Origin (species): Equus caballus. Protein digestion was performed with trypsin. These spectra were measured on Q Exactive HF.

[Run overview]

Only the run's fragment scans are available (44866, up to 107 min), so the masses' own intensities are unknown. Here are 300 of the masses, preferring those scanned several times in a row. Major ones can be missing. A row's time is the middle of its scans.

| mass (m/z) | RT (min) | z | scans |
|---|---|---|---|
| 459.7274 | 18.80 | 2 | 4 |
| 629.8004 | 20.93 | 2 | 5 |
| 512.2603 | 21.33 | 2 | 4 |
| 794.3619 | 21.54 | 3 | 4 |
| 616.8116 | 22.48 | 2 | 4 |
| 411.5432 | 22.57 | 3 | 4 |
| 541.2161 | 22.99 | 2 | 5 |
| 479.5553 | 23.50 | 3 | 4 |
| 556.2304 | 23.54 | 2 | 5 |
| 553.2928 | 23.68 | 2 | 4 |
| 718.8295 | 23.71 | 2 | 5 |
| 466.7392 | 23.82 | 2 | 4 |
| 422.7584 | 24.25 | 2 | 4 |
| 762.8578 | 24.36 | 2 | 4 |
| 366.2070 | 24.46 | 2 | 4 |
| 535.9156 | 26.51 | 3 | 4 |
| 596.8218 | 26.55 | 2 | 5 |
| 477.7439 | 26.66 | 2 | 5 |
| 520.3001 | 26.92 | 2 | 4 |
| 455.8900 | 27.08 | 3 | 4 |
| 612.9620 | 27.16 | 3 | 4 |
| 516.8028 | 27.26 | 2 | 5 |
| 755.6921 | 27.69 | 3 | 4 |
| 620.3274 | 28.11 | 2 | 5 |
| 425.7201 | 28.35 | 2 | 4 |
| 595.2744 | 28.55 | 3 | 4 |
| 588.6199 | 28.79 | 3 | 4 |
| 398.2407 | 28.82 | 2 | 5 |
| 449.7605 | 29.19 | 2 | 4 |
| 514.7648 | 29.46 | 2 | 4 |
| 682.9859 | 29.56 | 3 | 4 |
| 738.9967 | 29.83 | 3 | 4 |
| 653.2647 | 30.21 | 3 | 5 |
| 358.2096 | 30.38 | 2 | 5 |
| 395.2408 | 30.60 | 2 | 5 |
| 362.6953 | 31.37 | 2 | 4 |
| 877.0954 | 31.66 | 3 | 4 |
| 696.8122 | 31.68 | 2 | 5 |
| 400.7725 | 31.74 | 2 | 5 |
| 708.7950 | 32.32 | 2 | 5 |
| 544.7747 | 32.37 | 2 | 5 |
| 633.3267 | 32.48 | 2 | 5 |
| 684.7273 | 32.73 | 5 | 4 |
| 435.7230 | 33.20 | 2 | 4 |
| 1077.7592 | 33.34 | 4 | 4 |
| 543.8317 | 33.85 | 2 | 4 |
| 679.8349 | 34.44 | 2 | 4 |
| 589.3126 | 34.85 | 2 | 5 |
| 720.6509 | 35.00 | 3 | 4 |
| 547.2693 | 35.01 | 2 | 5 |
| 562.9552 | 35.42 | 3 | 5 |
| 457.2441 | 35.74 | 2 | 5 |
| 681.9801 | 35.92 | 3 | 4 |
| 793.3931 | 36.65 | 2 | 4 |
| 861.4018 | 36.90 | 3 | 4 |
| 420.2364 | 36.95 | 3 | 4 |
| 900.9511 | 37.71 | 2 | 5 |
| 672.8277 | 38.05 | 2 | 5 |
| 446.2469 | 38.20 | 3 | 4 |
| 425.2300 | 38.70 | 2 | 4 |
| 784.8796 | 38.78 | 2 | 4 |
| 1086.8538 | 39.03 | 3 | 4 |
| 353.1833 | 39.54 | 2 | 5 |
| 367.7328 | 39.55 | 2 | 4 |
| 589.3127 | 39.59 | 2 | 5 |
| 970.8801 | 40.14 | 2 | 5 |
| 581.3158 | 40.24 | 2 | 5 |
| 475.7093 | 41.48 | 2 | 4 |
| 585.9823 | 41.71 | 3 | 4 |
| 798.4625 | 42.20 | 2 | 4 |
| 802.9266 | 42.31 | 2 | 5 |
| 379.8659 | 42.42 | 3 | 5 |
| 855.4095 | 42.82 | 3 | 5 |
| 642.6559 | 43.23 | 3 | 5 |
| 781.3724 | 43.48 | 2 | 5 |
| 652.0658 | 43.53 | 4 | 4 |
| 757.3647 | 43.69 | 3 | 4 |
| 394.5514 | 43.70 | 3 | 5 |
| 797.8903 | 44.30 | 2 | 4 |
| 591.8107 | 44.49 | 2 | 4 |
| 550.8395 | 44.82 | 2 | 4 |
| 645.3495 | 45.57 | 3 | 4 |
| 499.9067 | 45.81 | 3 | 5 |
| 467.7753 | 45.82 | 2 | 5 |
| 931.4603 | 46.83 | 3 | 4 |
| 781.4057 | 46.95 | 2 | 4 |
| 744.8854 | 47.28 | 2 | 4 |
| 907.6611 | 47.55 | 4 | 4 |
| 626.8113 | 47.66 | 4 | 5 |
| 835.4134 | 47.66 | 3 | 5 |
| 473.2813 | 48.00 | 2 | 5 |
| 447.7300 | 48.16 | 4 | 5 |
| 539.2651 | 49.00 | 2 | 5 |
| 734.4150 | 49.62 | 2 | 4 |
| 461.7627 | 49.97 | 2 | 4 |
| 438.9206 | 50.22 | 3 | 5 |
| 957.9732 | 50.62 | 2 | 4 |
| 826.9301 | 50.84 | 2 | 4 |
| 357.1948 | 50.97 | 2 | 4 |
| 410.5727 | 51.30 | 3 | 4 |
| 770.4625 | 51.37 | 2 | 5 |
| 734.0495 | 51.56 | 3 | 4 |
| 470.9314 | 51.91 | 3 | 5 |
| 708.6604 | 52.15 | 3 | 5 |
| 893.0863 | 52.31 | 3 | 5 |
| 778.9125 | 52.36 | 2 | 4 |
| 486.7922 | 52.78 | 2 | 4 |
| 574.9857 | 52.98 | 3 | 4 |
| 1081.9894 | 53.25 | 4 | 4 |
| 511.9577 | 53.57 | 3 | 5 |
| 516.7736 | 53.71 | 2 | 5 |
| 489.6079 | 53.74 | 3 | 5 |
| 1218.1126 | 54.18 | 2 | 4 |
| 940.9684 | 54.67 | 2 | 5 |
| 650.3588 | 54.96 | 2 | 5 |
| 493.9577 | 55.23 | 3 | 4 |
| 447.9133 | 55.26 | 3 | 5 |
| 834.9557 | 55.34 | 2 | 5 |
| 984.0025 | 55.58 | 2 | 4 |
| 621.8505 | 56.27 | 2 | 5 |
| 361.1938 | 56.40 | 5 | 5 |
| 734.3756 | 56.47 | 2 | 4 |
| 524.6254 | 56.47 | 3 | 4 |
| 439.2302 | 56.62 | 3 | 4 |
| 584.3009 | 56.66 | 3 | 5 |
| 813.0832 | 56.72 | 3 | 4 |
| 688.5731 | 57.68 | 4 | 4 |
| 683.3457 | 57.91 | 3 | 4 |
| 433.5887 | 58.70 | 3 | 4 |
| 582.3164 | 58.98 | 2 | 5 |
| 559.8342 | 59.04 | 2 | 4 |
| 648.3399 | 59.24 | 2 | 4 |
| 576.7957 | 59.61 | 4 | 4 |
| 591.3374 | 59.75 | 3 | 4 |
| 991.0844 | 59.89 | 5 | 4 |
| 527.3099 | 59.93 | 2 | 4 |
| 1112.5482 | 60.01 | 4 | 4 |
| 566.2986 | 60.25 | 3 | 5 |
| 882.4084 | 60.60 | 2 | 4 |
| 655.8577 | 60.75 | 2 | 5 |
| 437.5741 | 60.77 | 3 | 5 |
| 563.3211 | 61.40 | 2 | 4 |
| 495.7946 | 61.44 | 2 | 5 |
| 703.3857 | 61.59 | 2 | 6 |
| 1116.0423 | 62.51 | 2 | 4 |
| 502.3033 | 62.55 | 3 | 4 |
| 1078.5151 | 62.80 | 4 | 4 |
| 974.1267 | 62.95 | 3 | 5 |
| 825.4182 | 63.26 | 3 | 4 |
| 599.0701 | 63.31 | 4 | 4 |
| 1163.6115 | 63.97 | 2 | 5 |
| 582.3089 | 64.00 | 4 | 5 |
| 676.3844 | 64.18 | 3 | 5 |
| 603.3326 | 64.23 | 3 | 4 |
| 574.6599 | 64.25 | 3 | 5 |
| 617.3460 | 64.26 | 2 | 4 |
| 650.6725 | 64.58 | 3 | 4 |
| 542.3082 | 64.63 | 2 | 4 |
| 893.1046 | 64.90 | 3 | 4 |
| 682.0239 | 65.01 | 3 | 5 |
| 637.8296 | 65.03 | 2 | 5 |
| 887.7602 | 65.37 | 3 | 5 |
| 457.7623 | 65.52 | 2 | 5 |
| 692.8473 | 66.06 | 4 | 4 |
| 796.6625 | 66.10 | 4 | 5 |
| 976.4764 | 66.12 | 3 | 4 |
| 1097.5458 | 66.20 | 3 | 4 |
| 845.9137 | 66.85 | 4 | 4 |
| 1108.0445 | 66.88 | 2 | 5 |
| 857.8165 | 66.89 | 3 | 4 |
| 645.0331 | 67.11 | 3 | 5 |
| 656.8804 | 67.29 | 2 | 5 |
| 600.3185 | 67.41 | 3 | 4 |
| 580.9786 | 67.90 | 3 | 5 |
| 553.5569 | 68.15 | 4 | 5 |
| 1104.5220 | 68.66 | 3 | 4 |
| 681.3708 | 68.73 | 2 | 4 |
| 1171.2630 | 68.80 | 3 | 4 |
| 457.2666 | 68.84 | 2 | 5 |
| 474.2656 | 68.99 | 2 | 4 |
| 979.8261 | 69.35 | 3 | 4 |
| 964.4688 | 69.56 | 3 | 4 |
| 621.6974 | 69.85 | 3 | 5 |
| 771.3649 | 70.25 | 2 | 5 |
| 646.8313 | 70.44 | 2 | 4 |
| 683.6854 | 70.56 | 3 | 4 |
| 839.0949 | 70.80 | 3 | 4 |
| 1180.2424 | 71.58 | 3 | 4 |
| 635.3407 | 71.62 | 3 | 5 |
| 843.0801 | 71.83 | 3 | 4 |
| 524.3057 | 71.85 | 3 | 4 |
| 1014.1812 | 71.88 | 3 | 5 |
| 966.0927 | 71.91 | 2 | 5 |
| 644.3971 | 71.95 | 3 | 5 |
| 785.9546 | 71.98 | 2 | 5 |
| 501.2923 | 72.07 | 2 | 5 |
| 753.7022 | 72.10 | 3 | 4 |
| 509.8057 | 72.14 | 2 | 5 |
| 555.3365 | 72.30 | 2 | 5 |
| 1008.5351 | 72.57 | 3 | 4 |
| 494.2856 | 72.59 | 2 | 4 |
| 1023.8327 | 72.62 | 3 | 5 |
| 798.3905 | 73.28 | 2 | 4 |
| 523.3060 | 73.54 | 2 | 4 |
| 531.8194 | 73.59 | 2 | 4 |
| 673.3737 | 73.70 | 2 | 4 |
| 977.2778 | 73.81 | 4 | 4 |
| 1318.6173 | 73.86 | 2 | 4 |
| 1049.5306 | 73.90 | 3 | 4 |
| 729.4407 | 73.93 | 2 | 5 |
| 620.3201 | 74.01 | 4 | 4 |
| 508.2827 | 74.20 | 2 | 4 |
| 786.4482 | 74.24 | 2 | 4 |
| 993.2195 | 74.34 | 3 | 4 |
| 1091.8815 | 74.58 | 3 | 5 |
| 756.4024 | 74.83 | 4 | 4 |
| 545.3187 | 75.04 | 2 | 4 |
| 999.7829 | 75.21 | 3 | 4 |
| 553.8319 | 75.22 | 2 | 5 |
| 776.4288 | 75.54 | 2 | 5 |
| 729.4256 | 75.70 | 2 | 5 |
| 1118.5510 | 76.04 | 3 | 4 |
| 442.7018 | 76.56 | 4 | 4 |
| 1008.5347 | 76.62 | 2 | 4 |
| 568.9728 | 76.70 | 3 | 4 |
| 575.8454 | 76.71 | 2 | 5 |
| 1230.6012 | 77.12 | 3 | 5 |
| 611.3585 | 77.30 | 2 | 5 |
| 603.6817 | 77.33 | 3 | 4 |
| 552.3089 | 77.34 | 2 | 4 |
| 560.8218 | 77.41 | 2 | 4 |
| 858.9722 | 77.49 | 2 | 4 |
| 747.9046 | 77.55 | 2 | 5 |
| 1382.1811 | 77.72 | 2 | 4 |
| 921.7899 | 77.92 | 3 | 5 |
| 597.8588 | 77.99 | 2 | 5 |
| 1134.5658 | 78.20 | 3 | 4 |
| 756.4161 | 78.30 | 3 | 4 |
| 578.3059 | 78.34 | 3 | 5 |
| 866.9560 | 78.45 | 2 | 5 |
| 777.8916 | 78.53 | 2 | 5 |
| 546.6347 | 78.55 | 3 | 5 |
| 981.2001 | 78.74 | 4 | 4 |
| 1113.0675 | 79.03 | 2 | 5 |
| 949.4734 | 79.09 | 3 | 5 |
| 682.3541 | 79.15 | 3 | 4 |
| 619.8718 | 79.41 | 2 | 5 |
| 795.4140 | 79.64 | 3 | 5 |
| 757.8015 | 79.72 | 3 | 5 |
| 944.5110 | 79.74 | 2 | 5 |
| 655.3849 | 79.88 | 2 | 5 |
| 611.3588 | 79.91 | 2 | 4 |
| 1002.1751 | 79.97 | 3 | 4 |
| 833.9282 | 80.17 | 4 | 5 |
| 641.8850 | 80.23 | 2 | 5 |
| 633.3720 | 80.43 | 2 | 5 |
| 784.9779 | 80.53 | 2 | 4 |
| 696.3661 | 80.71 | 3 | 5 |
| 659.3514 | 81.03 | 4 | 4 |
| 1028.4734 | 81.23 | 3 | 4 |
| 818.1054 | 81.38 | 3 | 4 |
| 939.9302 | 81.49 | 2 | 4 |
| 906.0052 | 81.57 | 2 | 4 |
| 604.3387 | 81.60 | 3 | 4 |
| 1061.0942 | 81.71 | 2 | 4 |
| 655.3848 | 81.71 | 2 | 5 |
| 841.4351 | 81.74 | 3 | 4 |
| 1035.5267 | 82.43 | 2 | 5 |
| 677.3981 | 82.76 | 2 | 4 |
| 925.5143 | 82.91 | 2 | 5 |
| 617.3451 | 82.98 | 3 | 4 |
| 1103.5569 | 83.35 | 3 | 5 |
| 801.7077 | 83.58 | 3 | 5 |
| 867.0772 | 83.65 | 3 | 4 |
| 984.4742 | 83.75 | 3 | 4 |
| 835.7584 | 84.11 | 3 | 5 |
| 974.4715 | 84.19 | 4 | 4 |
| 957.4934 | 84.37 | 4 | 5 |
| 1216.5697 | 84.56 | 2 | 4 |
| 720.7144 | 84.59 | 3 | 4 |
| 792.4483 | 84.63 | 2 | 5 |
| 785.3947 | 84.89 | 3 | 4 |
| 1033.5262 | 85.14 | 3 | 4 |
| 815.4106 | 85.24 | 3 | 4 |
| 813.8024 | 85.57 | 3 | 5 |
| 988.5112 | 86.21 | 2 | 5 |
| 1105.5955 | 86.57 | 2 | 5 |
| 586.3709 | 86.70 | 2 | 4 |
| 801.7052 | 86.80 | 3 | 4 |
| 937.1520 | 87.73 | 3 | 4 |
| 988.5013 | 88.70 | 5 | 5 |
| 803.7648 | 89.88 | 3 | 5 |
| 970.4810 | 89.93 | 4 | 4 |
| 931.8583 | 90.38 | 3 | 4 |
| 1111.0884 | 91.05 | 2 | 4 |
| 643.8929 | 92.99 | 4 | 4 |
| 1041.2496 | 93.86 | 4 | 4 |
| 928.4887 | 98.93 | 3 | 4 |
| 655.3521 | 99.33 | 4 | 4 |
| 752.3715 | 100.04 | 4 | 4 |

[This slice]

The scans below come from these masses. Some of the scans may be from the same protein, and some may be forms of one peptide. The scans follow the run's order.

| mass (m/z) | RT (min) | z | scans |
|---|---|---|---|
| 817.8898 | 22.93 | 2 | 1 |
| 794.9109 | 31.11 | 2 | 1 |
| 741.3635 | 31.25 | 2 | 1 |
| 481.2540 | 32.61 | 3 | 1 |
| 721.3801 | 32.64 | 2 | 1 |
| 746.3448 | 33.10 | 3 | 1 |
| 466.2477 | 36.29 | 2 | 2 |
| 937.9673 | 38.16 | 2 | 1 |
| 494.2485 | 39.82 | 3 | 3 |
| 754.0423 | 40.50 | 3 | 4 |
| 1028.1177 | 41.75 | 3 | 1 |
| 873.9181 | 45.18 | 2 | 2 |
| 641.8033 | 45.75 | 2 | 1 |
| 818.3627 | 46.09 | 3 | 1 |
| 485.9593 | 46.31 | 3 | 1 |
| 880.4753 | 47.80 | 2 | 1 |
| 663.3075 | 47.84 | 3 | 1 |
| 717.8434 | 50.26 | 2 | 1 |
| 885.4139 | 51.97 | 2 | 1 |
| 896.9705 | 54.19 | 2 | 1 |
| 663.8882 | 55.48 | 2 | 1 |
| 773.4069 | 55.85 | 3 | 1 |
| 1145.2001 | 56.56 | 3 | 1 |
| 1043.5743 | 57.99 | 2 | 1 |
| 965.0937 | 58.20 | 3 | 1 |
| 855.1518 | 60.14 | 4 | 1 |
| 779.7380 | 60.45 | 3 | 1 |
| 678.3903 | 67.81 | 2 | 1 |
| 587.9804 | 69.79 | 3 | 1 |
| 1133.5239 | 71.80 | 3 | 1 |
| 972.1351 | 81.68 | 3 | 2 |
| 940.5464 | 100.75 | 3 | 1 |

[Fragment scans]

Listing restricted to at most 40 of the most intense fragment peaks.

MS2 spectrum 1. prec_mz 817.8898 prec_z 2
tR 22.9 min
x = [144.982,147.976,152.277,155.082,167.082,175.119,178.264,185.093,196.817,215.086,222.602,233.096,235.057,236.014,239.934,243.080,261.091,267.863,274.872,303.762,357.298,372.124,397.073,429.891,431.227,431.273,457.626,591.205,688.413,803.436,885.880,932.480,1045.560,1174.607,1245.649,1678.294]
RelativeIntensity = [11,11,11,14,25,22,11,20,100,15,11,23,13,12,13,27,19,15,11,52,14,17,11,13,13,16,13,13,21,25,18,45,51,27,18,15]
Suggested sequence: EMEAELEDEKKQR
Confidence in the match: almost certain, 99%
From: Myosin-9 (MYH9, F6X485)
What each peak is: 175.119 -> y1 | 233.096 -> a2 | 243.080 -> b2-H2O | 261.091 -> b2 | 372.124 -> b3-H2O | 431.273 -> y3 | 688.413 -> y5 | 803.436 -> y6 | 932.480 -> y7 | 1045.560 -> y8 | 1174.607 -> y9 | 1245.649 -> y10

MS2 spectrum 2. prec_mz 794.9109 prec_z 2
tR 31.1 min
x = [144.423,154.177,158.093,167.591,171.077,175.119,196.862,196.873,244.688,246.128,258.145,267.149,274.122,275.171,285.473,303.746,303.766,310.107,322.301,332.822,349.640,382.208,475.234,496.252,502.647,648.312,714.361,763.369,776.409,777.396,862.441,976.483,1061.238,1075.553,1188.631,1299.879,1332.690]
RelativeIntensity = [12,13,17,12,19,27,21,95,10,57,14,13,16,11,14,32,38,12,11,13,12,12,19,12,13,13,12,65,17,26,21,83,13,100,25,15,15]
Suggested sequence: GAQGSIVNVSSQASQR
Confidence in the match: highly likely, 90%
From: L-xylulose reductase (DCXR, F6ZAZ2)
What each peak is: 158.093 -> y1-NH3 | 175.119 -> y1 | 258.145 -> internal GSI | 496.252 -> b6-H2O | 763.369 -> y7 | 862.441 -> y8 | 976.483 -> y9 | 1075.553 -> y10 | 1188.631 -> y11 | 1332.690 -> y13

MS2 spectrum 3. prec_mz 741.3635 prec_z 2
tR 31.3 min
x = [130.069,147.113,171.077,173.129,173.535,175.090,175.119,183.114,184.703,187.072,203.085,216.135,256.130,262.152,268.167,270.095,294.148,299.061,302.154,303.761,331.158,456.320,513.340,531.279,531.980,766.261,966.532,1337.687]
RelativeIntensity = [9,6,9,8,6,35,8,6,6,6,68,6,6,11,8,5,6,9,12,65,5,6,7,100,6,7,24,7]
Suggested sequence: MAVTSSSSSIPSAEK
Confidence in the match: highly likely, 90%
From: Myosin phosphatase Rho interacting protein (MPRIP, A0A3Q2HY60)
What each peak is: 147.113 -> y1 | 175.090 -> a2 | 203.085 -> b2 | 256.130 -> internal PSA | 302.154 -> b3 | 531.279 -> y5

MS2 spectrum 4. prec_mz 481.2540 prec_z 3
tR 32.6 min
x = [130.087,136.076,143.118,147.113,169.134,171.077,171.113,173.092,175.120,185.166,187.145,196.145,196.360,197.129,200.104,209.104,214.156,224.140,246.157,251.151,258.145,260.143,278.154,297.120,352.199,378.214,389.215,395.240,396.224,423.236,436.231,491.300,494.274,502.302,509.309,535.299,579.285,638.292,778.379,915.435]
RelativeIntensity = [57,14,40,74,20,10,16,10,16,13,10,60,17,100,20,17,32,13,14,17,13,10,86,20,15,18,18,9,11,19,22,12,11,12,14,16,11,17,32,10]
Suggested sequence: QIATLHAQVSDMK
Confidence in the match: highly likely, 90%
From: Myosin-9 (MYH9, F6X485)
What each peak is: 130.087 -> y1-NH3 | 147.113 -> y1 | 214.156 -> a2 | 224.140 -> b2-H2O | 260.143 -> y2-H2O | 278.154 -> y2 | 352.199 -> internal TLH | 396.224 -> b4-H2O | 423.236 -> b8-H2O++ | 436.231 -> internal HAQV | 509.309 -> b5-H2O | 579.285 -> y5 | 778.379 -> y7 | 915.435 -> y8

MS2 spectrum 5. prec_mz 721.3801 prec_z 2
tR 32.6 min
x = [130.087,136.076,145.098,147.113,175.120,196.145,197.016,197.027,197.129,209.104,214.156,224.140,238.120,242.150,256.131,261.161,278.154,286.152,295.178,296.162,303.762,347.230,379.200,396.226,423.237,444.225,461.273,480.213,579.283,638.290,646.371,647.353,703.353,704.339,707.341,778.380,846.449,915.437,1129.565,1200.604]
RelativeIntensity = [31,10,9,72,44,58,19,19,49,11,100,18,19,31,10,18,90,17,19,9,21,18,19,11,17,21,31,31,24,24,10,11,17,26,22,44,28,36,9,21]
Same neutral mass as scan 4, in a different charge state and at about the same time. Shared peaks include that scan's y1, y2, y5, y7 and y8.
Suggested sequence: QIATLHAQVSDMK
Confidence in the match: almost certain, 99%
From: Myosin-9 (MYH9, F6X485)
What each peak is: 130.087 -> y1-NH3 | 147.113 -> y1 | 209.104 -> internal HA | 214.156 -> a2 | 224.140 -> b2-H2O | 242.150 -> b2 | 278.154 -> y2 | 295.178 -> b3-H2O | 296.162 -> b3-NH3 | 396.226 -> b4-H2O | 423.237 -> b8-H2O++ | 480.213 -> y4 | 579.283 -> y5 | 646.371 -> b6-H2O | 647.353 -> b6-NH3 | 707.341 -> y6 | 778.380 -> y7 | 846.449 -> b8-NH3 | 915.437 -> y8 | 1129.565 -> y10 | 1200.604 -> y11

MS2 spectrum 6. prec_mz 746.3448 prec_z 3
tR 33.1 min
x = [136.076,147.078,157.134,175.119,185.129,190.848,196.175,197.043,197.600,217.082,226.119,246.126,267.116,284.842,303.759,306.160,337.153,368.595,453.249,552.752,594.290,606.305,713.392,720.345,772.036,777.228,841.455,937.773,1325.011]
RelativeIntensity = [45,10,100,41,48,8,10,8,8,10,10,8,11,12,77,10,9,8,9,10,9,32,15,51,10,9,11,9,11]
Suggested sequence: AIEPQKEEADENYNSVNMR
Confidence in the match: highly likely, 90%
From: Syntaxin 4 (STX4, A0A9L0RQQ1)
What each peak is: 136.076 -> Y immonium | 157.134 -> a2 | 175.119 -> y1 | 185.129 -> b2 | 226.119 -> internal PQ | 306.160 -> y2 | 606.305 -> y5 | 720.345 -> y6

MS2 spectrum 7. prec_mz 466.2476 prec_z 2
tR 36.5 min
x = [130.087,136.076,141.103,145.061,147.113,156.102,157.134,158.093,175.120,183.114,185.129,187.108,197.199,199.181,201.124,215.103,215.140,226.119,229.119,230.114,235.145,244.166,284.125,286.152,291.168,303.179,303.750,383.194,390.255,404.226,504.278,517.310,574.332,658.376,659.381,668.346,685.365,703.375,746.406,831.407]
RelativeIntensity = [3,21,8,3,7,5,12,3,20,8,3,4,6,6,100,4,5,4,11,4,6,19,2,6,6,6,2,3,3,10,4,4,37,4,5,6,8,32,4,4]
Suggested sequence: DLEGLTQR
Confidence in the match: almost certain, 99%
From: Myosin-9 (MYH9, F6X485)
What each peak is: 158.093 -> y1-NH3 | 175.120 -> y1 | 201.124 -> a2 | 215.140 -> internal LT | 229.119 -> b2 | 230.114 -> internal TQ | 286.152 -> y2-NH3 | 303.179 -> y2 | 404.226 -> y3 | 517.310 -> y4 | 574.332 -> y5 | 685.365 -> y6-H2O | 703.375 -> y6

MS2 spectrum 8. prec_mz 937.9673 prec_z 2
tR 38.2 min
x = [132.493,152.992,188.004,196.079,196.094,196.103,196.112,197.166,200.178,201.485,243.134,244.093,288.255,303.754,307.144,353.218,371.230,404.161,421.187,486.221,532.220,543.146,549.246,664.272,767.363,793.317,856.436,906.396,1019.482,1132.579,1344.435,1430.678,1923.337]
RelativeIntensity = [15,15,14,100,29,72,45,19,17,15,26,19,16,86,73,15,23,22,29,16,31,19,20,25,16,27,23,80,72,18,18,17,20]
Suggested sequence: KLEEDQIILEDQNC[Carbamidomethyl]K
Confidence in the match: almost certain, 99%
From: Myosin-9 (MYH9, F6X485)
What each peak is: 243.134 -> internal LE | 244.093 -> internal DQ | 307.144 -> y2 | 353.218 -> b3-H2O | 371.230 -> b3 | 404.161 -> y3-NH3 | 421.187 -> y3 | 486.221 -> internal EDQI | 532.220 -> y4-NH3 | 549.246 -> y4 | 664.272 -> y5 | 793.317 -> y6 | 856.436 -> b7 | 906.396 -> y7 | 1019.482 -> y8 | 1132.579 -> y9

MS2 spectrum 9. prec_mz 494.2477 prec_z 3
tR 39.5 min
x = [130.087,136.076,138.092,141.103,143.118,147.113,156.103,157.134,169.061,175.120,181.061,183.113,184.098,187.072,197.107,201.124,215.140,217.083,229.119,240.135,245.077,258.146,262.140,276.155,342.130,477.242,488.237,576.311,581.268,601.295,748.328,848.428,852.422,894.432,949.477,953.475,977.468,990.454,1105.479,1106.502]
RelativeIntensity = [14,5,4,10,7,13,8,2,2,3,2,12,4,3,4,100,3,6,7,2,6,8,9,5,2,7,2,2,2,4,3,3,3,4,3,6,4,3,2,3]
Compared with scan 7, this peptide measures about 549.24 Da heavier. The peaks in common include scan 7's b2. Moved by the same mass: scan 7's y2 to 852.422 (y6 here), y3 to 953.475 (y7 here).
Suggested sequence: DLEGLTQRYEEK
Confidence in the match: highly likely, 90%
From: Myosin-9 (MYH9, F6X485)
What each peak is: 130.087 -> y1-NH3 | 136.076 -> Y immonium | 147.113 -> y1 | 169.061 -> internal EG-H2O | 187.072 -> internal EG | 201.124 -> a2 | 215.140 -> internal LT | 229.119 -> b2 | 258.146 -> y2-H2O | 276.155 -> y2 | 477.242 -> y7++ | 488.237 -> prec-H2O+++ | 852.422 -> y6 | 953.475 -> y7

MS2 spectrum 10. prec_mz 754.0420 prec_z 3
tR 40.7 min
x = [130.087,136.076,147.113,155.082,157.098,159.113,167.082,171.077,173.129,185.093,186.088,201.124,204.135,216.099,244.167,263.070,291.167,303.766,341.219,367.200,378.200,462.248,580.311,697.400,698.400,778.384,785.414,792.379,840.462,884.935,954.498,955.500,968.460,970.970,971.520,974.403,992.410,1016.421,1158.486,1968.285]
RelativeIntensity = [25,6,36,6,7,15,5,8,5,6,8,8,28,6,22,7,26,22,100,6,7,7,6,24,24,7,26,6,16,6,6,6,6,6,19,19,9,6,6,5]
Suggested sequence: RQAQQERDELAEEIANSSGK picked at isotope +1
Confidence in the match: highly likely, 90%
Other possibilities: METTHSFGTPSISVSTQQPPK (less likely, 10%)
Another sequence also explains some of the peaks.
From: Myosin-9 (MYH9, F6X485)
What each peak is, taking the likeliest candidate: 130.087 -> y1-NH3 | 147.113 -> y1 | 204.135 -> y2 | 291.167 -> y3 | 378.200 -> y4 | 792.379 -> b13++

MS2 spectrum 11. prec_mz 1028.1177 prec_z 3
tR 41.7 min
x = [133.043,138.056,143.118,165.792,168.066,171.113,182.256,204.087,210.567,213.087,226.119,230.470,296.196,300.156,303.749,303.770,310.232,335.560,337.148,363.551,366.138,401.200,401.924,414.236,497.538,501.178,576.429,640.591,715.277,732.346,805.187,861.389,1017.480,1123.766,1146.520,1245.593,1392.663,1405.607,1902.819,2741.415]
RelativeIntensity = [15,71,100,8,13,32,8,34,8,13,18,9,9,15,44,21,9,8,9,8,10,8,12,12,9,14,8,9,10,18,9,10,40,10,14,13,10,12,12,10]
Suggested sequence: GIETPQC[Carbamidomethyl]DQSTGQC[Carbamidomethyl]IC[Carbamidomethyl]VEGVEGPRC[Carbamidomethyl]DK picked at isotope +2
Confidence in the match: highly likely, 90%
From: Laminin subunit beta-1 (LAMB1, A0A9L0TN67)
What each peak is: 133.043 -> C(cam) immonium | 143.118 -> a2 | 171.113 -> b2 | 300.156 -> b3 | 401.200 -> b4 | 501.178 -> internal PQC[Carbamidomethyl]D | 732.346 -> y6 | 861.389 -> y7 | 1017.480 -> y9 | 1146.520 -> y10 | 1245.593 -> y11

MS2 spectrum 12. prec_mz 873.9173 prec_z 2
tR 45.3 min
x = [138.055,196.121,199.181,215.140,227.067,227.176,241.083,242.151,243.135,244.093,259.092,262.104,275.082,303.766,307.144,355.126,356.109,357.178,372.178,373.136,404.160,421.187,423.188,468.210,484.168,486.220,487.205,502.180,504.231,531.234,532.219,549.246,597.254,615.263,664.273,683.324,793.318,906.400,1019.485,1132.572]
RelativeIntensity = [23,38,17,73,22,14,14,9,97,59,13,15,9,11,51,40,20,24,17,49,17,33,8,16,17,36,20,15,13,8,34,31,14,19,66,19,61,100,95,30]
Compared with scan 8, this peptide measures about 128.10 Da lighter. The peaks in common include that scan's y2, y3, y4, y5, y6, y7, y8 and y9. Moved by the same mass: scan 8's b3 to 243.135 (b2 here).
Suggested sequence: LEEDQIILEDQNC[Carbamidomethyl]K
Confidence in the match: almost certain, 99%
From: Myosin-9 (MYH9, F6X485)
What each peak is: 199.181 -> internal II-CO | 215.140 -> a2 | 227.176 -> internal II | 241.083 -> internal EE-H2O | 242.151 -> internal QI | 243.135 -> b2 | 244.093 -> internal DQ | 259.092 -> internal EE | 275.082 -> internal NC[Carbamidomethyl] | 307.144 -> y2 | 355.126 -> internal EDQ-H2O | 357.178 -> internal DQI | 372.178 -> b3 | 373.136 -> internal EDQ | 404.160 -> y3-NH3 | 421.187 -> y3 | 486.220 -> internal EDQI | 487.205 -> b4 | 502.180 -> internal EEDQ | 531.234 -> y4-H2O | 532.219 -> y4-NH3 | 549.246 -> y4 | 597.254 -> b5-H2O | 615.263 -> b5 | 664.273 -> y5 | 793.318 -> y6 | 906.400 -> y7 | 1019.485 -> y8 | 1132.572 -> y9

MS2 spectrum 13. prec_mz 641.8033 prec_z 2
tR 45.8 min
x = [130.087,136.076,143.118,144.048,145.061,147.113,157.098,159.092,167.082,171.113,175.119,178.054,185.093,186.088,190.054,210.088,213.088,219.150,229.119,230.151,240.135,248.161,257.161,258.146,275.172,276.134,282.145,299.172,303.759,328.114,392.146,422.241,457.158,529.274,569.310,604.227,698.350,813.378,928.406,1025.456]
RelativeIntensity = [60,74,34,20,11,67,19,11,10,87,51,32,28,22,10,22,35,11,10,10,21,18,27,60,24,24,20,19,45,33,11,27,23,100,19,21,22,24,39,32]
Suggested sequence: LGSPDDEFFQK
Confidence in the match: almost certain, 99%
From: Syntaxin 4 (STX4, A0A9L0RQQ1)
What each peak is: 130.087 -> y1-NH3 | 143.118 -> a2 | 145.061 -> internal GS | 147.113 -> y1 | 157.098 -> internal SP-CO | 167.082 -> internal SP-H2O | 171.113 -> b2 | 185.093 -> internal SP | 213.088 -> internal PD | 230.151 -> a3 | 240.135 -> b3-H2O | 257.161 -> y2-H2O | 258.146 -> b3 | 275.172 -> y2 | 276.134 -> internal FQ | 328.114 -> internal PDD | 392.146 -> internal DEF | 422.241 -> y3 | 457.158 -> internal PDDE | 569.310 -> y4 | 604.227 -> internal PDDEF | 698.350 -> y5 | 813.378 -> y6 | 928.406 -> y7 | 1025.456 -> y8

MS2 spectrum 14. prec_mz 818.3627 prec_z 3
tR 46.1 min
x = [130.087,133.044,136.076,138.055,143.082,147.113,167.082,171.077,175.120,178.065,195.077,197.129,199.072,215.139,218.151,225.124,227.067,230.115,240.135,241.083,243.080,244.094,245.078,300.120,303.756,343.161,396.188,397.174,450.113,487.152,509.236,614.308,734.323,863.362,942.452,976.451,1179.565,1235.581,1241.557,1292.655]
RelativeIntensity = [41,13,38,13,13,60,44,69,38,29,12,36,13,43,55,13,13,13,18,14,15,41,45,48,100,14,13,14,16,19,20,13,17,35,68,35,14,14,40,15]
Suggested sequence: [Gln->pyro-Glu]-QMEDEKNSFKEQLEEEEEAK
Confidence in the match: highly likely, 90%
From: Myosin-9 (MYH9, F6X485)
What each peak is: 130.087 -> y1-NH3 | 147.113 -> y1 | 218.151 -> y2 | 243.080 -> b2 | 487.152 -> b4 | 734.323 -> y6 | 863.362 -> y7 | 976.451 -> y8

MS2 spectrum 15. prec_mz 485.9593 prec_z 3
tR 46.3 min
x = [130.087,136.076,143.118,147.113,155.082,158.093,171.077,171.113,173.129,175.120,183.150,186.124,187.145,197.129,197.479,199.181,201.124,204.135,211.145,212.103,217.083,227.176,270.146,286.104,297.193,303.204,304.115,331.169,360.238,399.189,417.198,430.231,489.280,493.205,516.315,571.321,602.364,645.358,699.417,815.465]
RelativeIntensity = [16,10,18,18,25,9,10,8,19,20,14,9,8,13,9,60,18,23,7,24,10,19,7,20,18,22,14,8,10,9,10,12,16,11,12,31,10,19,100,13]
Suggested sequence: LLLSSEIPIEGRK picked at isotope +1
Confidence in the match: almost certain, 99%
From: Adipocyte plasma membrane-associated protein (APMAP, F7CSZ7)
What each peak is: 130.087 -> y1-NH3 | 147.113 -> y1 | 199.181 -> a2 | 227.176 -> b2 | 286.104 -> internal SSE-H2O | 304.115 -> internal SSE | 360.238 -> y3 | 417.198 -> internal LSSE | 489.280 -> y4 | 602.364 -> y5 | 699.417 -> y6

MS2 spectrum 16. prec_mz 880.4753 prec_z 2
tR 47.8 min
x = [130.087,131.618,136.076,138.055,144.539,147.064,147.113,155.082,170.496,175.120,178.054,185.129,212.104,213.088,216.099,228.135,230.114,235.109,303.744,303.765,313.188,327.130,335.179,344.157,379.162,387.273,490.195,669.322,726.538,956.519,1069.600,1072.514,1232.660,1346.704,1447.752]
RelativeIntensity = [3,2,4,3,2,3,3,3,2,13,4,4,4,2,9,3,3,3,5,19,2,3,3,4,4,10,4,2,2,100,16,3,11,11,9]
Suggested sequence: IAQTNYIPTQQDVLR
Confidence in the match: almost certain, 99%
From: a variant or close relative of Guanine nucleotide-binding protein G(i) subunit alpha-2 (GNAI2, A0A9L0TJ76)
What each peak is: 136.076 -> Y immonium | 175.120 -> y1 | 185.129 -> b2 | 212.104 -> internal QT-H2O | 216.099 -> internal TN | 230.114 -> internal QT | 313.188 -> b3 | 344.157 -> internal QTN | 379.162 -> internal TNY | 387.273 -> y3 | 669.322 -> internal PTQQDV | 956.519 -> y8 | 1069.600 -> y9 | 1232.660 -> y10 | 1346.704 -> y11 | 1447.752 -> y12

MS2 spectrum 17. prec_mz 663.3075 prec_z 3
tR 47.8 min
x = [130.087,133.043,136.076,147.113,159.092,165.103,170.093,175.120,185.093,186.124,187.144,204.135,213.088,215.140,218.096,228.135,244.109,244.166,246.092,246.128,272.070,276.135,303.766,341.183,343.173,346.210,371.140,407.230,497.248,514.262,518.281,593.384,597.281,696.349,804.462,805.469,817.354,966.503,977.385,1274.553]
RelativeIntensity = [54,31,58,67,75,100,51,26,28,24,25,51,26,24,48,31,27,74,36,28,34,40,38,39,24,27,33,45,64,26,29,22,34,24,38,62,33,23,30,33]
Suggested sequence: QC[Carbamidomethyl]VINVPSLC[Carbamidomethyl]GMDHTEK
Confidence in the match: highly likely, 90%
From: Protein kinase C (PRKCA, A0A3Q2I8D9)
What each peak is: 130.087 -> y1-NH3 | 133.043 -> C(cam) immonium | 147.113 -> y1 | 272.070 -> b2-NH3 | 371.140 -> b3-NH3 | 514.262 -> y4 | 597.281 -> b5-H2O | 696.349 -> b6-H2O | 817.354 -> y7 | 977.385 -> y8 | 1274.553 -> y11

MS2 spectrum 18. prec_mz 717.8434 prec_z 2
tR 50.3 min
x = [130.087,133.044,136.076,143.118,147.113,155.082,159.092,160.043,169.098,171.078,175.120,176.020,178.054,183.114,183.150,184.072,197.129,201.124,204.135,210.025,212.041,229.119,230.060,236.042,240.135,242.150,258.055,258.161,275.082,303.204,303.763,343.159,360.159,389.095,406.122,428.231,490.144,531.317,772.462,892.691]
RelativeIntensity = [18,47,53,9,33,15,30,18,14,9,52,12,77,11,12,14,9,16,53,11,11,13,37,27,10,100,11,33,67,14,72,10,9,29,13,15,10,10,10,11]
Suggested sequence: C[Carbamidomethyl]NMEQLQDLVGK
Confidence in the match: almost certain, 99%
From: COMM domain-containing protein 3 (COMMD3, F6R682)
What each peak is: 130.087 -> y1-NH3 | 133.044 -> a1 | 147.113 -> y1 | 204.135 -> y2 | 258.055 -> b2-NH3 | 275.082 -> b2 | 303.204 -> y3 | 389.095 -> b3-NH3 | 406.122 -> b3 | 531.317 -> y5 | 772.462 -> y7

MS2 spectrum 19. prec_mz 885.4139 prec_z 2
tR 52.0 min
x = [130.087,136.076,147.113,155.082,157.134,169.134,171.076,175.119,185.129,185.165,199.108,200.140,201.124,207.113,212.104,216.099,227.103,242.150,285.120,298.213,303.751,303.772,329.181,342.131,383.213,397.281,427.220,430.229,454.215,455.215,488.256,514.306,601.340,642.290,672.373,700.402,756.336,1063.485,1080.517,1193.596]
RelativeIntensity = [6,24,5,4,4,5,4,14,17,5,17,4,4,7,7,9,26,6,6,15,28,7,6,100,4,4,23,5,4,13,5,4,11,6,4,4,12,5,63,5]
Suggested sequence: YAPEDIPNINSTC[Carbamidomethyl]FK picked at isotope +1
Confidence in the match: highly likely, 90%
From: Afadin (AFDN, A0A3Q2L1F7)
What each peak is: 130.087 -> y1-NH3 | 136.076 -> Y immonium | 147.113 -> y1 | 207.113 -> a2 | 342.131 -> internal PED | 454.215 -> y3 | 455.215 -> internal PEDI | 642.290 -> y5 | 756.336 -> y6 | 1063.485 -> y9-NH3 | 1080.517 -> y9 | 1193.596 -> y10

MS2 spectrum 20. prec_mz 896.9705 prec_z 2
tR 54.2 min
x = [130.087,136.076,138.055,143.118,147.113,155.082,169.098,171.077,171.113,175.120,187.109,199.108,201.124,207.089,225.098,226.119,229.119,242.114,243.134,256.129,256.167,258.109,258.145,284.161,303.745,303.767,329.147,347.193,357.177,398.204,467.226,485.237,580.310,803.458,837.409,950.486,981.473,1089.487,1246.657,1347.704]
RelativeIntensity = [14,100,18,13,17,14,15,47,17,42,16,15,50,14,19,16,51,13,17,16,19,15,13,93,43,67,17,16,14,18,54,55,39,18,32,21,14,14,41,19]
Suggested sequence: VSSTATTQDVIETLAEK
Confidence in the match: highly likely, 90%
From: Afadin (AFDN, A0A3Q2L1F7)
What each peak is: 130.087 -> y1-NH3 | 147.113 -> y1 | 169.098 -> b2-H2O | 187.109 -> b2 | 256.129 -> b3-H2O | 258.145 -> y2-H2O | 347.193 -> y3 | 357.177 -> b4-H2O | 803.458 -> y7 | 1246.657 -> y11 | 1347.704 -> y12

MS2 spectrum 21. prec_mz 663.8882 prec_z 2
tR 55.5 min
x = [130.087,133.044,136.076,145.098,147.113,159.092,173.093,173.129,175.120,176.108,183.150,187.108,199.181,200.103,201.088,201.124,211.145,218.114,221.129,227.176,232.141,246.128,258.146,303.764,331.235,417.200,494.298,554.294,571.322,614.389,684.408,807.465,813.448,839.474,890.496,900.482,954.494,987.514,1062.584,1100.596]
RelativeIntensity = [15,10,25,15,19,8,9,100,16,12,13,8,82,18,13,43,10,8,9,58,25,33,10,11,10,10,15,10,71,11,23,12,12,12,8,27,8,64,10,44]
Suggested sequence: LLLSSEIPIEGR
Confidence in the match: almost certain, 99%
From: Adipocyte plasma membrane-associated protein (APMAP, F7CSZ7)
What each peak is: 175.120 -> y1 | 183.150 -> internal IP-CO | 199.181 -> a2 | 211.145 -> internal IP | 227.176 -> b2 | 232.141 -> y2 | 417.200 -> internal LSSE | 554.294 -> y5-NH3 | 571.322 -> y5 | 684.408 -> y6 | 813.448 -> y7 | 900.482 -> y8 | 987.514 -> y9 | 1100.596 -> y10
Probably co-isolated: TVTAM[Oxidation]DVVYALK/2 at m/z 663.85, with 147.113 -> y1 | 201.124 -> b2 | 331.235 -> y3 | 494.298 -> y4 | 807.465 -> y7 | 954.494 -> y8

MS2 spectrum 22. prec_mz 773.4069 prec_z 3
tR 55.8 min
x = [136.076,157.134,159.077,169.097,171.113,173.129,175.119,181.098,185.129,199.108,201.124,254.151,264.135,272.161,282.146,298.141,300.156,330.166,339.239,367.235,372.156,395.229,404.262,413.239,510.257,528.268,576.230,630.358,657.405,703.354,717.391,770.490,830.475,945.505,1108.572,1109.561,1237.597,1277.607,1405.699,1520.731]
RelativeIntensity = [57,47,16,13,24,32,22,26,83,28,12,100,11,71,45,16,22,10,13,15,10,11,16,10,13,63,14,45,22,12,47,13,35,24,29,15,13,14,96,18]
Suggested sequence: LASLPTTLDPAEYDISPETRK picked at isotope +1
Confidence in the match: almost certain, 99%
From: NADH dehydrogenase [ubiquinone] 1 beta subcomplex subunit 4 (NDUFB4, A0A5F5Q3R4)
What each peak is: 136.076 -> Y immonium | 157.134 -> a2 | 159.077 -> internal AS | 169.097 -> internal PA | 171.113 -> internal PT-CO | 173.129 -> internal SL-CO | 181.098 -> internal PT-H2O | 185.129 -> b2 | 199.108 -> internal PT | 201.124 -> internal SL | 254.151 -> b3-H2O | 272.161 -> b3 | 282.146 -> internal PTT-H2O | 298.141 -> internal PAE | 300.156 -> internal PTT | 330.166 -> internal TLD | 367.235 -> b4-H2O | 404.262 -> y3 | 413.239 -> internal LPTT | 528.268 -> internal PTTLD | 576.230 -> internal PAEYD | 630.358 -> y5 | 703.354 -> y12++ | 717.391 -> y6 | 830.475 -> y7 | 945.505 -> y8 | 1108.572 -> y9 | 1405.699 -> y12 | 1520.731 -> y13

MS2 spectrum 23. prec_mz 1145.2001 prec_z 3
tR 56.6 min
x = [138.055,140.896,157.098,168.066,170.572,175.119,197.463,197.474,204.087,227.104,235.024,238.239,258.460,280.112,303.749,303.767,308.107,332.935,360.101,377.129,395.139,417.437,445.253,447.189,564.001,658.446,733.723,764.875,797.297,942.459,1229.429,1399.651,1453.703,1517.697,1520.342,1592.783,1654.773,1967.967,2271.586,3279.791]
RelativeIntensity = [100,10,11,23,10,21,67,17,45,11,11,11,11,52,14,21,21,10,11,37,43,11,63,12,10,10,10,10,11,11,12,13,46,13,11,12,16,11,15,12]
Suggested sequence: C[Carbamidomethyl]FSIDNPGYEPEVVAVHPSGDM[Oxidation]VAVGGADGNVR picked at isotope +2
Confidence in the match: about even, 50%
Other possibilities: C[Carbamidomethyl]FSIDNPGYEPEVVAVHP[Oxidation]SGDMVAVGGADGNVR picked at isotope +2 (less likely, 10%)
Too few site-determining ions to place the modification firmly.
From: WD repeat-containing protein 1 (WDR1, F6Z8W0), if the peptide is right
What each peak is, taking the likeliest candidate: 175.119 -> y1 | 280.112 -> a2 | 308.107 -> b2 | 377.129 -> b3-H2O | 395.139 -> b3 | 445.253 -> y4 | 447.189 -> internal PGYE | 1453.703 -> y16-CH4SO | 1517.697 -> y16 | 1654.773 -> y17

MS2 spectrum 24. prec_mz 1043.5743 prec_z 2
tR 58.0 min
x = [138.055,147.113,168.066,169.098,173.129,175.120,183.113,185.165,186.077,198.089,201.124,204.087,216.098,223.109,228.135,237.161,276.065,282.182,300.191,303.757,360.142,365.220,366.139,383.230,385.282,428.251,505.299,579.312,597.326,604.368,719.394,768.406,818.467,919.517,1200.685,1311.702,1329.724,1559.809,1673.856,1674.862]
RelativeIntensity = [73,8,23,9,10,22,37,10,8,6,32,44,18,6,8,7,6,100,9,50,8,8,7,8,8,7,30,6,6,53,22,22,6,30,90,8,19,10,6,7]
Suggested sequence: VTVINTEEPAITVDVGSTIK
Confidence in the match: almost certain, 99%
From: ADAMTS like 1 (ADAMTSL1, A0A3Q2GZS4)
What each peak is: 147.113 -> y1 | 169.098 -> internal PA | 173.129 -> a2 | 183.113 -> b2-H2O | 198.089 -> internal NT-H2O | 201.124 -> b2 | 216.098 -> internal NT | 228.135 -> internal IN | 282.182 -> b3-H2O | 300.191 -> b3 | 360.142 -> internal TEE | 383.230 -> internal PAIT | 428.251 -> internal TVIN | 505.299 -> y5 | 597.326 -> internal PAITVD | 604.368 -> y6 | 719.394 -> y7 | 818.467 -> y8 | 919.517 -> y9 | 1200.685 -> y12 | 1311.702 -> y13-H2O | 1329.724 -> y13 | 1559.809 -> y15 | 1673.856 -> y16 | 1674.862 -> y16 13C

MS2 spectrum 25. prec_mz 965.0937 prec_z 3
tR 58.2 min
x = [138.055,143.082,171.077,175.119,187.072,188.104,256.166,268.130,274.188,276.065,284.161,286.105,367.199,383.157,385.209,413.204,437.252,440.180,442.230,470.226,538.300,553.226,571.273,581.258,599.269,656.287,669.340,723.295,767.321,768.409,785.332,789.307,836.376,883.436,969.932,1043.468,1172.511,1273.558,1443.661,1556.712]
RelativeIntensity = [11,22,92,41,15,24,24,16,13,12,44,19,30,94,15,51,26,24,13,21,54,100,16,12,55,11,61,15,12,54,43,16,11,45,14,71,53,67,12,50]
Suggested sequence: not identified

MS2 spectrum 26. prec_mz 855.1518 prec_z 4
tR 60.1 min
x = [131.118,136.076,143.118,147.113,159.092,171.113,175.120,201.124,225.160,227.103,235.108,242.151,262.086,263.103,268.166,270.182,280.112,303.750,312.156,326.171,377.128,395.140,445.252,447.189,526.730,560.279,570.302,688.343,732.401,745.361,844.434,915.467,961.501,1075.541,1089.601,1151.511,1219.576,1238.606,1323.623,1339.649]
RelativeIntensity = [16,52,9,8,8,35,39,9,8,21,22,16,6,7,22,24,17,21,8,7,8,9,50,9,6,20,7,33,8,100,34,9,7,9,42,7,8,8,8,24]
Suggested sequence: C[Carbamidomethyl]FSIDNPGYEPEVVAVHPSGDMVAVGGADGNVR picked at isotope +2
Confidence in the match: highly likely, 85%
From: WD repeat-containing protein 1 (WDR1, F6Z8W0)
What each peak is: 136.076 -> Y immonium | 143.118 -> internal VA-CO | 171.113 -> internal VA | 175.120 -> y1 | 201.124 -> internal SI | 227.103 -> internal EP | 235.108 -> internal FS | 270.182 -> internal VVA | 280.112 -> a2 | 326.171 -> internal PEV | 377.128 -> b3-H2O | 395.140 -> b3 | 445.252 -> y4 | 447.189 -> internal PGYE | 560.279 -> y5 | 688.343 -> y7 | 745.361 -> y8 | 844.434 -> y9 | 915.467 -> y10

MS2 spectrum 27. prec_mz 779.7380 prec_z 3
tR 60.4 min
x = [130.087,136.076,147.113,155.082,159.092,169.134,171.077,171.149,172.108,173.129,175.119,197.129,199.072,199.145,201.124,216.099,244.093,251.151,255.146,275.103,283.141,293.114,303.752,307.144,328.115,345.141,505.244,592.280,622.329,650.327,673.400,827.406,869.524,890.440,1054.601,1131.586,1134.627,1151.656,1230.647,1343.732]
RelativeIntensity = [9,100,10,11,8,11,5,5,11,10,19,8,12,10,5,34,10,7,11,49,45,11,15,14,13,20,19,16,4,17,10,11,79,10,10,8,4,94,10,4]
Suggested sequence: TNELGDAGVHLVLQGLQSPTC[Carbamidomethyl]K
Confidence in the match: highly likely, 90%
From: Ribonuclease inhibitor (RNH1, A0A3Q2GW51)
What each peak is: 130.087 -> y1-NH3 | 147.113 -> y1 | 199.072 -> b2-NH3 | 216.099 -> b2 | 244.093 -> internal GDA | 307.144 -> y2 | 328.115 -> b3-NH3 | 345.141 -> b3 | 505.244 -> y4 | 592.280 -> y5 | 890.440 -> y8 | 1131.586 -> y10 | 1230.647 -> y11 | 1343.732 -> y12

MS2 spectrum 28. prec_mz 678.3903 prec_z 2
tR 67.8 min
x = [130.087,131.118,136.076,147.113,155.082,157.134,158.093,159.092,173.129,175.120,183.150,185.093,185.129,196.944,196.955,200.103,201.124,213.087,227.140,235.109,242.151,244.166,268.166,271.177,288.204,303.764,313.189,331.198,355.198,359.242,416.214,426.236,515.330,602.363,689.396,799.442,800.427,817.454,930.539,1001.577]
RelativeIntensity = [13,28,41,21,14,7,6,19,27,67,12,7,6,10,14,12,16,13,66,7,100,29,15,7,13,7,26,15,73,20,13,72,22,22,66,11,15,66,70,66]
Suggested sequence: [Acetyl]-ALQALQSSGVALR
Confidence in the match: almost certain, 99%
From: Phosphatidate cytidylyltransferase, mitochondrial (TAMM41, A0A9L0R7I9)
What each peak is: 157.134 -> internal AL-CO | 158.093 -> y1-NH3 | 175.120 -> y1 | 185.129 -> internal AL | 200.103 -> internal QA | 227.140 -> b2 | 242.151 -> internal LQ | 271.177 -> y2-NH3 | 288.204 -> y2 | 313.189 -> internal LQA | 355.198 -> b3 | 359.242 -> y3 | 416.214 -> internal LQSS | 426.236 -> b4 | 515.330 -> y5 | 602.363 -> y6 | 689.396 -> y7 | 799.442 -> y8-H2O | 800.427 -> y8-NH3 | 817.454 -> y8 | 930.539 -> y9 | 1001.577 -> y10

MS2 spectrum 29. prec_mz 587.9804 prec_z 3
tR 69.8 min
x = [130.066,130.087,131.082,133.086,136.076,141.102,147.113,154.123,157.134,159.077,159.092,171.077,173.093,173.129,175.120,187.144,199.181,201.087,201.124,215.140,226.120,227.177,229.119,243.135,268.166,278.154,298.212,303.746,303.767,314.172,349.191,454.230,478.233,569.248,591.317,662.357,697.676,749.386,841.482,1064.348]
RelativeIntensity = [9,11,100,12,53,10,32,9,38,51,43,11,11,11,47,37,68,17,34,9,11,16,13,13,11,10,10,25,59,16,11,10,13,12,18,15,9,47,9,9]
Suggested sequence: LLAEETAATISAIEAMK
Confidence in the match: highly likely, 90%
From: Myosin phosphatase Rho interacting protein (MPRIP, A0A3Q2HY60)
What each peak is: 130.087 -> y1-NH3 | 147.113 -> y1 | 199.181 -> a2 | 227.177 -> b2 | 278.154 -> y2 | 298.212 -> b3 | 314.172 -> internal LAE | 349.191 -> y3 | 478.233 -> y4 | 591.317 -> y5 | 662.357 -> y6 | 749.386 -> y7

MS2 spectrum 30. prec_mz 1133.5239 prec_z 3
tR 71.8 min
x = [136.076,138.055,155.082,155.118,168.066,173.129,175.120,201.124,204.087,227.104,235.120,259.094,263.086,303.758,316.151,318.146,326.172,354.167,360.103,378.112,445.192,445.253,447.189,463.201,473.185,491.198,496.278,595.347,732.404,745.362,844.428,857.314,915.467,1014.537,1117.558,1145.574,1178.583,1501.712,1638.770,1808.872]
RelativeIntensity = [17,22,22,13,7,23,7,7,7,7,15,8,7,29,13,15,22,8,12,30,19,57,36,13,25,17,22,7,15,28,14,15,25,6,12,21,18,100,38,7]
Suggested sequence: C[Pyro-carbamidomethyl]FSIDNPGYEPEVVAVHPSGDMVAVGGADGNVR
Confidence in the match: about even, 40%
From: WD repeat-containing protein 1 (WDR1, F6Z8W0), if the peptide is right
What each peak is: 136.076 -> Y immonium | 155.082 -> internal PG | 173.129 -> internal SI-CO | 175.120 -> y1 | 201.124 -> internal SI | 227.104 -> internal EP | 235.120 -> internal HP | 263.086 -> a2 | 316.151 -> internal SID | 318.146 -> internal PGY | 326.172 -> internal PEV | 360.103 -> b3-H2O | 378.112 -> b3 | 445.253 -> y4 | 447.189 -> internal PGYE | 463.201 -> a4 | 473.185 -> b4-H2O | 491.198 -> b4 | 496.278 -> internal PEVVA | 595.347 -> internal PEVVAV | 745.362 -> y8 | 844.428 -> y9 | 857.314 -> b8-NH3 | 915.467 -> y10 | 1014.537 -> y11 | 1145.574 -> y12 | 1501.712 -> y16 | 1638.770 -> y17 | 1808.872 -> y19

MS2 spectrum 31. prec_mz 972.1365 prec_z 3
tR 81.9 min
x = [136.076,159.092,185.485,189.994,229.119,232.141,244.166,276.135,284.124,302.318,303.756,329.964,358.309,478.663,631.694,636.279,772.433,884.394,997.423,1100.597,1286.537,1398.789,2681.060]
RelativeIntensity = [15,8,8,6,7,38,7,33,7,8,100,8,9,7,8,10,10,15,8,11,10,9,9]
Suggested sequence: LFENQLTGPESIANIGDVMFTGTMDGR picked at isotope +1
Confidence in the match: about even, 55%
From: Adipocyte plasma membrane-associated protein (APMAP, F7CSZ7), if the peptide is right
What each peak is: 232.141 -> y2 | 284.124 -> internal GPE | 636.279 -> y6 | 884.394 -> y8 | 997.423 -> y9-H2O | 1286.537 -> y12

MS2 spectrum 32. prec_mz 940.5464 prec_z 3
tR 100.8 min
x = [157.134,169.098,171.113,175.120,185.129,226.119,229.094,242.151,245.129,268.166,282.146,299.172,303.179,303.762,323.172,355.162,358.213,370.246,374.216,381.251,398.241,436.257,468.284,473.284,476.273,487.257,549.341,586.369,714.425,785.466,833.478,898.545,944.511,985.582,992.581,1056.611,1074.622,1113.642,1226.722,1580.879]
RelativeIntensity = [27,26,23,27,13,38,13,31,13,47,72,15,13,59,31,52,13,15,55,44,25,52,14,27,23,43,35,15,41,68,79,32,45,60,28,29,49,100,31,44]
Suggested sequence: ALGGVGPVDLLVNNAAVALLQPFLEVTK picked at isotope +1
Confidence in the match: highly likely, 85%
From: L-xylulose reductase (DCXR, F6ZAZ2)
What each peak is: 157.134 -> a2 | 185.129 -> b2 | 242.151 -> b3 | 299.172 -> b4 | 358.213 -> internal PFL | 370.246 -> a5 | 398.241 -> b5 | 476.273 -> y4 | 487.257 -> internal PFLE | 833.478 -> y7 | 944.511 -> y8-NH3 | 992.581 -> b11 | 1056.611 -> y9-H2O | 1074.622 -> y9

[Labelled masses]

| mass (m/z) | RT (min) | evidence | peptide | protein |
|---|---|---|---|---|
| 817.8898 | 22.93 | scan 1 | EMEAELEDEKKQR | MYH9 |
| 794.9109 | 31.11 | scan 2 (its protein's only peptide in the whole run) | GAQGSIVNVSSQASQR | DCXR (rests on one peptide) |
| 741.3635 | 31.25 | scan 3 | MAVTSSSSSIPSAEK | MPRIP |
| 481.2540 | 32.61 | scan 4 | QIATLHAQVSDMK | MYH9 |
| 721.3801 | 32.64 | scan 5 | QIATLHAQVSDMK | MYH9 |
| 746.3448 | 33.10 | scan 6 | AIEPQKEEADENYNSVNMR | STX4 |
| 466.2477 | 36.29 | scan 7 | DLEGLTQR | MYH9 |
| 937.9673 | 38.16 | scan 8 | KLEEDQIILEDQNC[Carbamidomethyl]K | MYH9 |
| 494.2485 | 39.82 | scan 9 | DLEGLTQRYEEK | MYH9 |
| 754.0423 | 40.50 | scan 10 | RQAQQERDELAEEIANSSGK picked at isotope +1 | MYH9 |
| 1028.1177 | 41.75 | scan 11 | GIETPQC[Carbamidomethyl]DQSTGQC[Carbamidomethyl]IC[Carbamidomethyl]VEGVEGPRC[Carbamidomethyl]DK picked at isotope +2 | LAMB1 |
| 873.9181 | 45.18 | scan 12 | LEEDQIILEDQNC[Carbamidomethyl]K | MYH9 |
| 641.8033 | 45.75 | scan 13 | LGSPDDEFFQK | STX4 |
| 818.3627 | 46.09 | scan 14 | [Gln->pyro-Glu]-QMEDEKNSFKEQLEEEEEAK | MYH9 |
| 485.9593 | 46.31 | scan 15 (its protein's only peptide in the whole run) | LLLSSEIPIEGRK picked at isotope +1 | APMAP (rests on one peptide) |
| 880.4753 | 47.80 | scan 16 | IAQTNYIPTQQDVLR | a variant or close relative of GNAI2 |
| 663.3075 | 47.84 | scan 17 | QC[Carbamidomethyl]VINVPSLC[Carbamidomethyl]GMDHTEK | PRKCA |
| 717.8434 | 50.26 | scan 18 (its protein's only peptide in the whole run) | C[Carbamidomethyl]NMEQLQDLVGK | COMMD3 (rests on one peptide) |
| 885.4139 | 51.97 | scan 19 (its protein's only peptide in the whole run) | YAPEDIPNINSTC[Carbamidomethyl]FK picked at isotope +1 | AFDN (rests on one peptide) |
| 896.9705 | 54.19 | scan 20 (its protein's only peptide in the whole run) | VSSTATTQDVIETLAEK | AFDN (rests on one peptide) |
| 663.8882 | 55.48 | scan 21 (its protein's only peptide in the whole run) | LLLSSEIPIEGR | APMAP (rests on one peptide) |
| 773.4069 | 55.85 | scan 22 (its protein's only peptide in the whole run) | LASLPTTLDPAEYDISPETRK picked at isotope +1 | NDUFB4 (rests on one peptide) |
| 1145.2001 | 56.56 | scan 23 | C[Carbamidomethyl]FSIDNPGYEPEVVAVHPSGDM[Oxidation]VAVGGADGNVR picked at isotope +2 (only a guess) | WDR1, if the peptide is right |
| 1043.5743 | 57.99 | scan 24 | VTVINTEEPAITVDVGSTIK | ADAMTSL1 |
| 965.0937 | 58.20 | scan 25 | unassigned | - |
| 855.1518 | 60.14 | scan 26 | C[Carbamidomethyl]FSIDNPGYEPEVVAVHPSGDMVAVGGADGNVR picked at isotope +2 | WDR1 |
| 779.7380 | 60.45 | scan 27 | TNELGDAGVHLVLQGLQSPTC[Carbamidomethyl]K | RNH1 |
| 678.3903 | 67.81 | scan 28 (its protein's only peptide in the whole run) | [Acetyl]-ALQALQSSGVALR | TAMM41 (rests on one peptide) |
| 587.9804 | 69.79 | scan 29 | LLAEETAATISAIEAMK | MPRIP |
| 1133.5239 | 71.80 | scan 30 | C[Pyro-carbamidomethyl]FSIDNPGYEPEVVAVHPSGDMVAVGGADGNVR (only a guess) | WDR1, if the peptide is right |
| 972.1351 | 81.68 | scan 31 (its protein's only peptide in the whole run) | LFENQLTGPESIANIGDVMFTGTMDGR picked at isotope +1 (uncertain) | APMAP, if the peptide is right (rests on one peptide) |
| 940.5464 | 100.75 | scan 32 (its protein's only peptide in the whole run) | ALGGVGPVDLLVNNAAVALLQPFLEVTK picked at isotope +1 | DCXR (rests on one peptide) |

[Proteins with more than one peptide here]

- Scans 1, 4, 5, 7, 8, 9, 10, 12 and 14: 8 peptides of Myosin-9 (MYH9, F6X485). These scans cover residues 996-1010, 1354-1373, 1379-1391, 1414-1425, 1614-1626 and 1718-1737 of its 1981 residues.
- Scans 2 and 32: 2 peptides of L-xylulose reductase (DCXR, F6ZAZ2). These scans cover residues 70-97 and 126-141 of its 225 residues.
- Scans 3 and 29: 2 peptides of Myosin phosphatase Rho interacting protein (MPRIP, A0A3Q2HY60). These scans cover residues 204-218 and 2074-2090 of its 2339 residues.
- Scans 6 and 13: 2 peptides of Syntaxin 4 (STX4, A0A9L0RQQ1). These scans cover residues 34-44 and 103-121 of its 472 residues.
- Scans 15 and 21: 2 peptides of Adipocyte plasma membrane-associated protein (APMAP, F7CSZ7). These scans cover residues 180-192 of its 412 residues. Scan 31 may belong here too.
- Scans 19 and 20: 2 peptides of Afadin (AFDN, A0A3Q2L1F7). These scans cover residues 62-78 and 850-864 of its 1891 residues.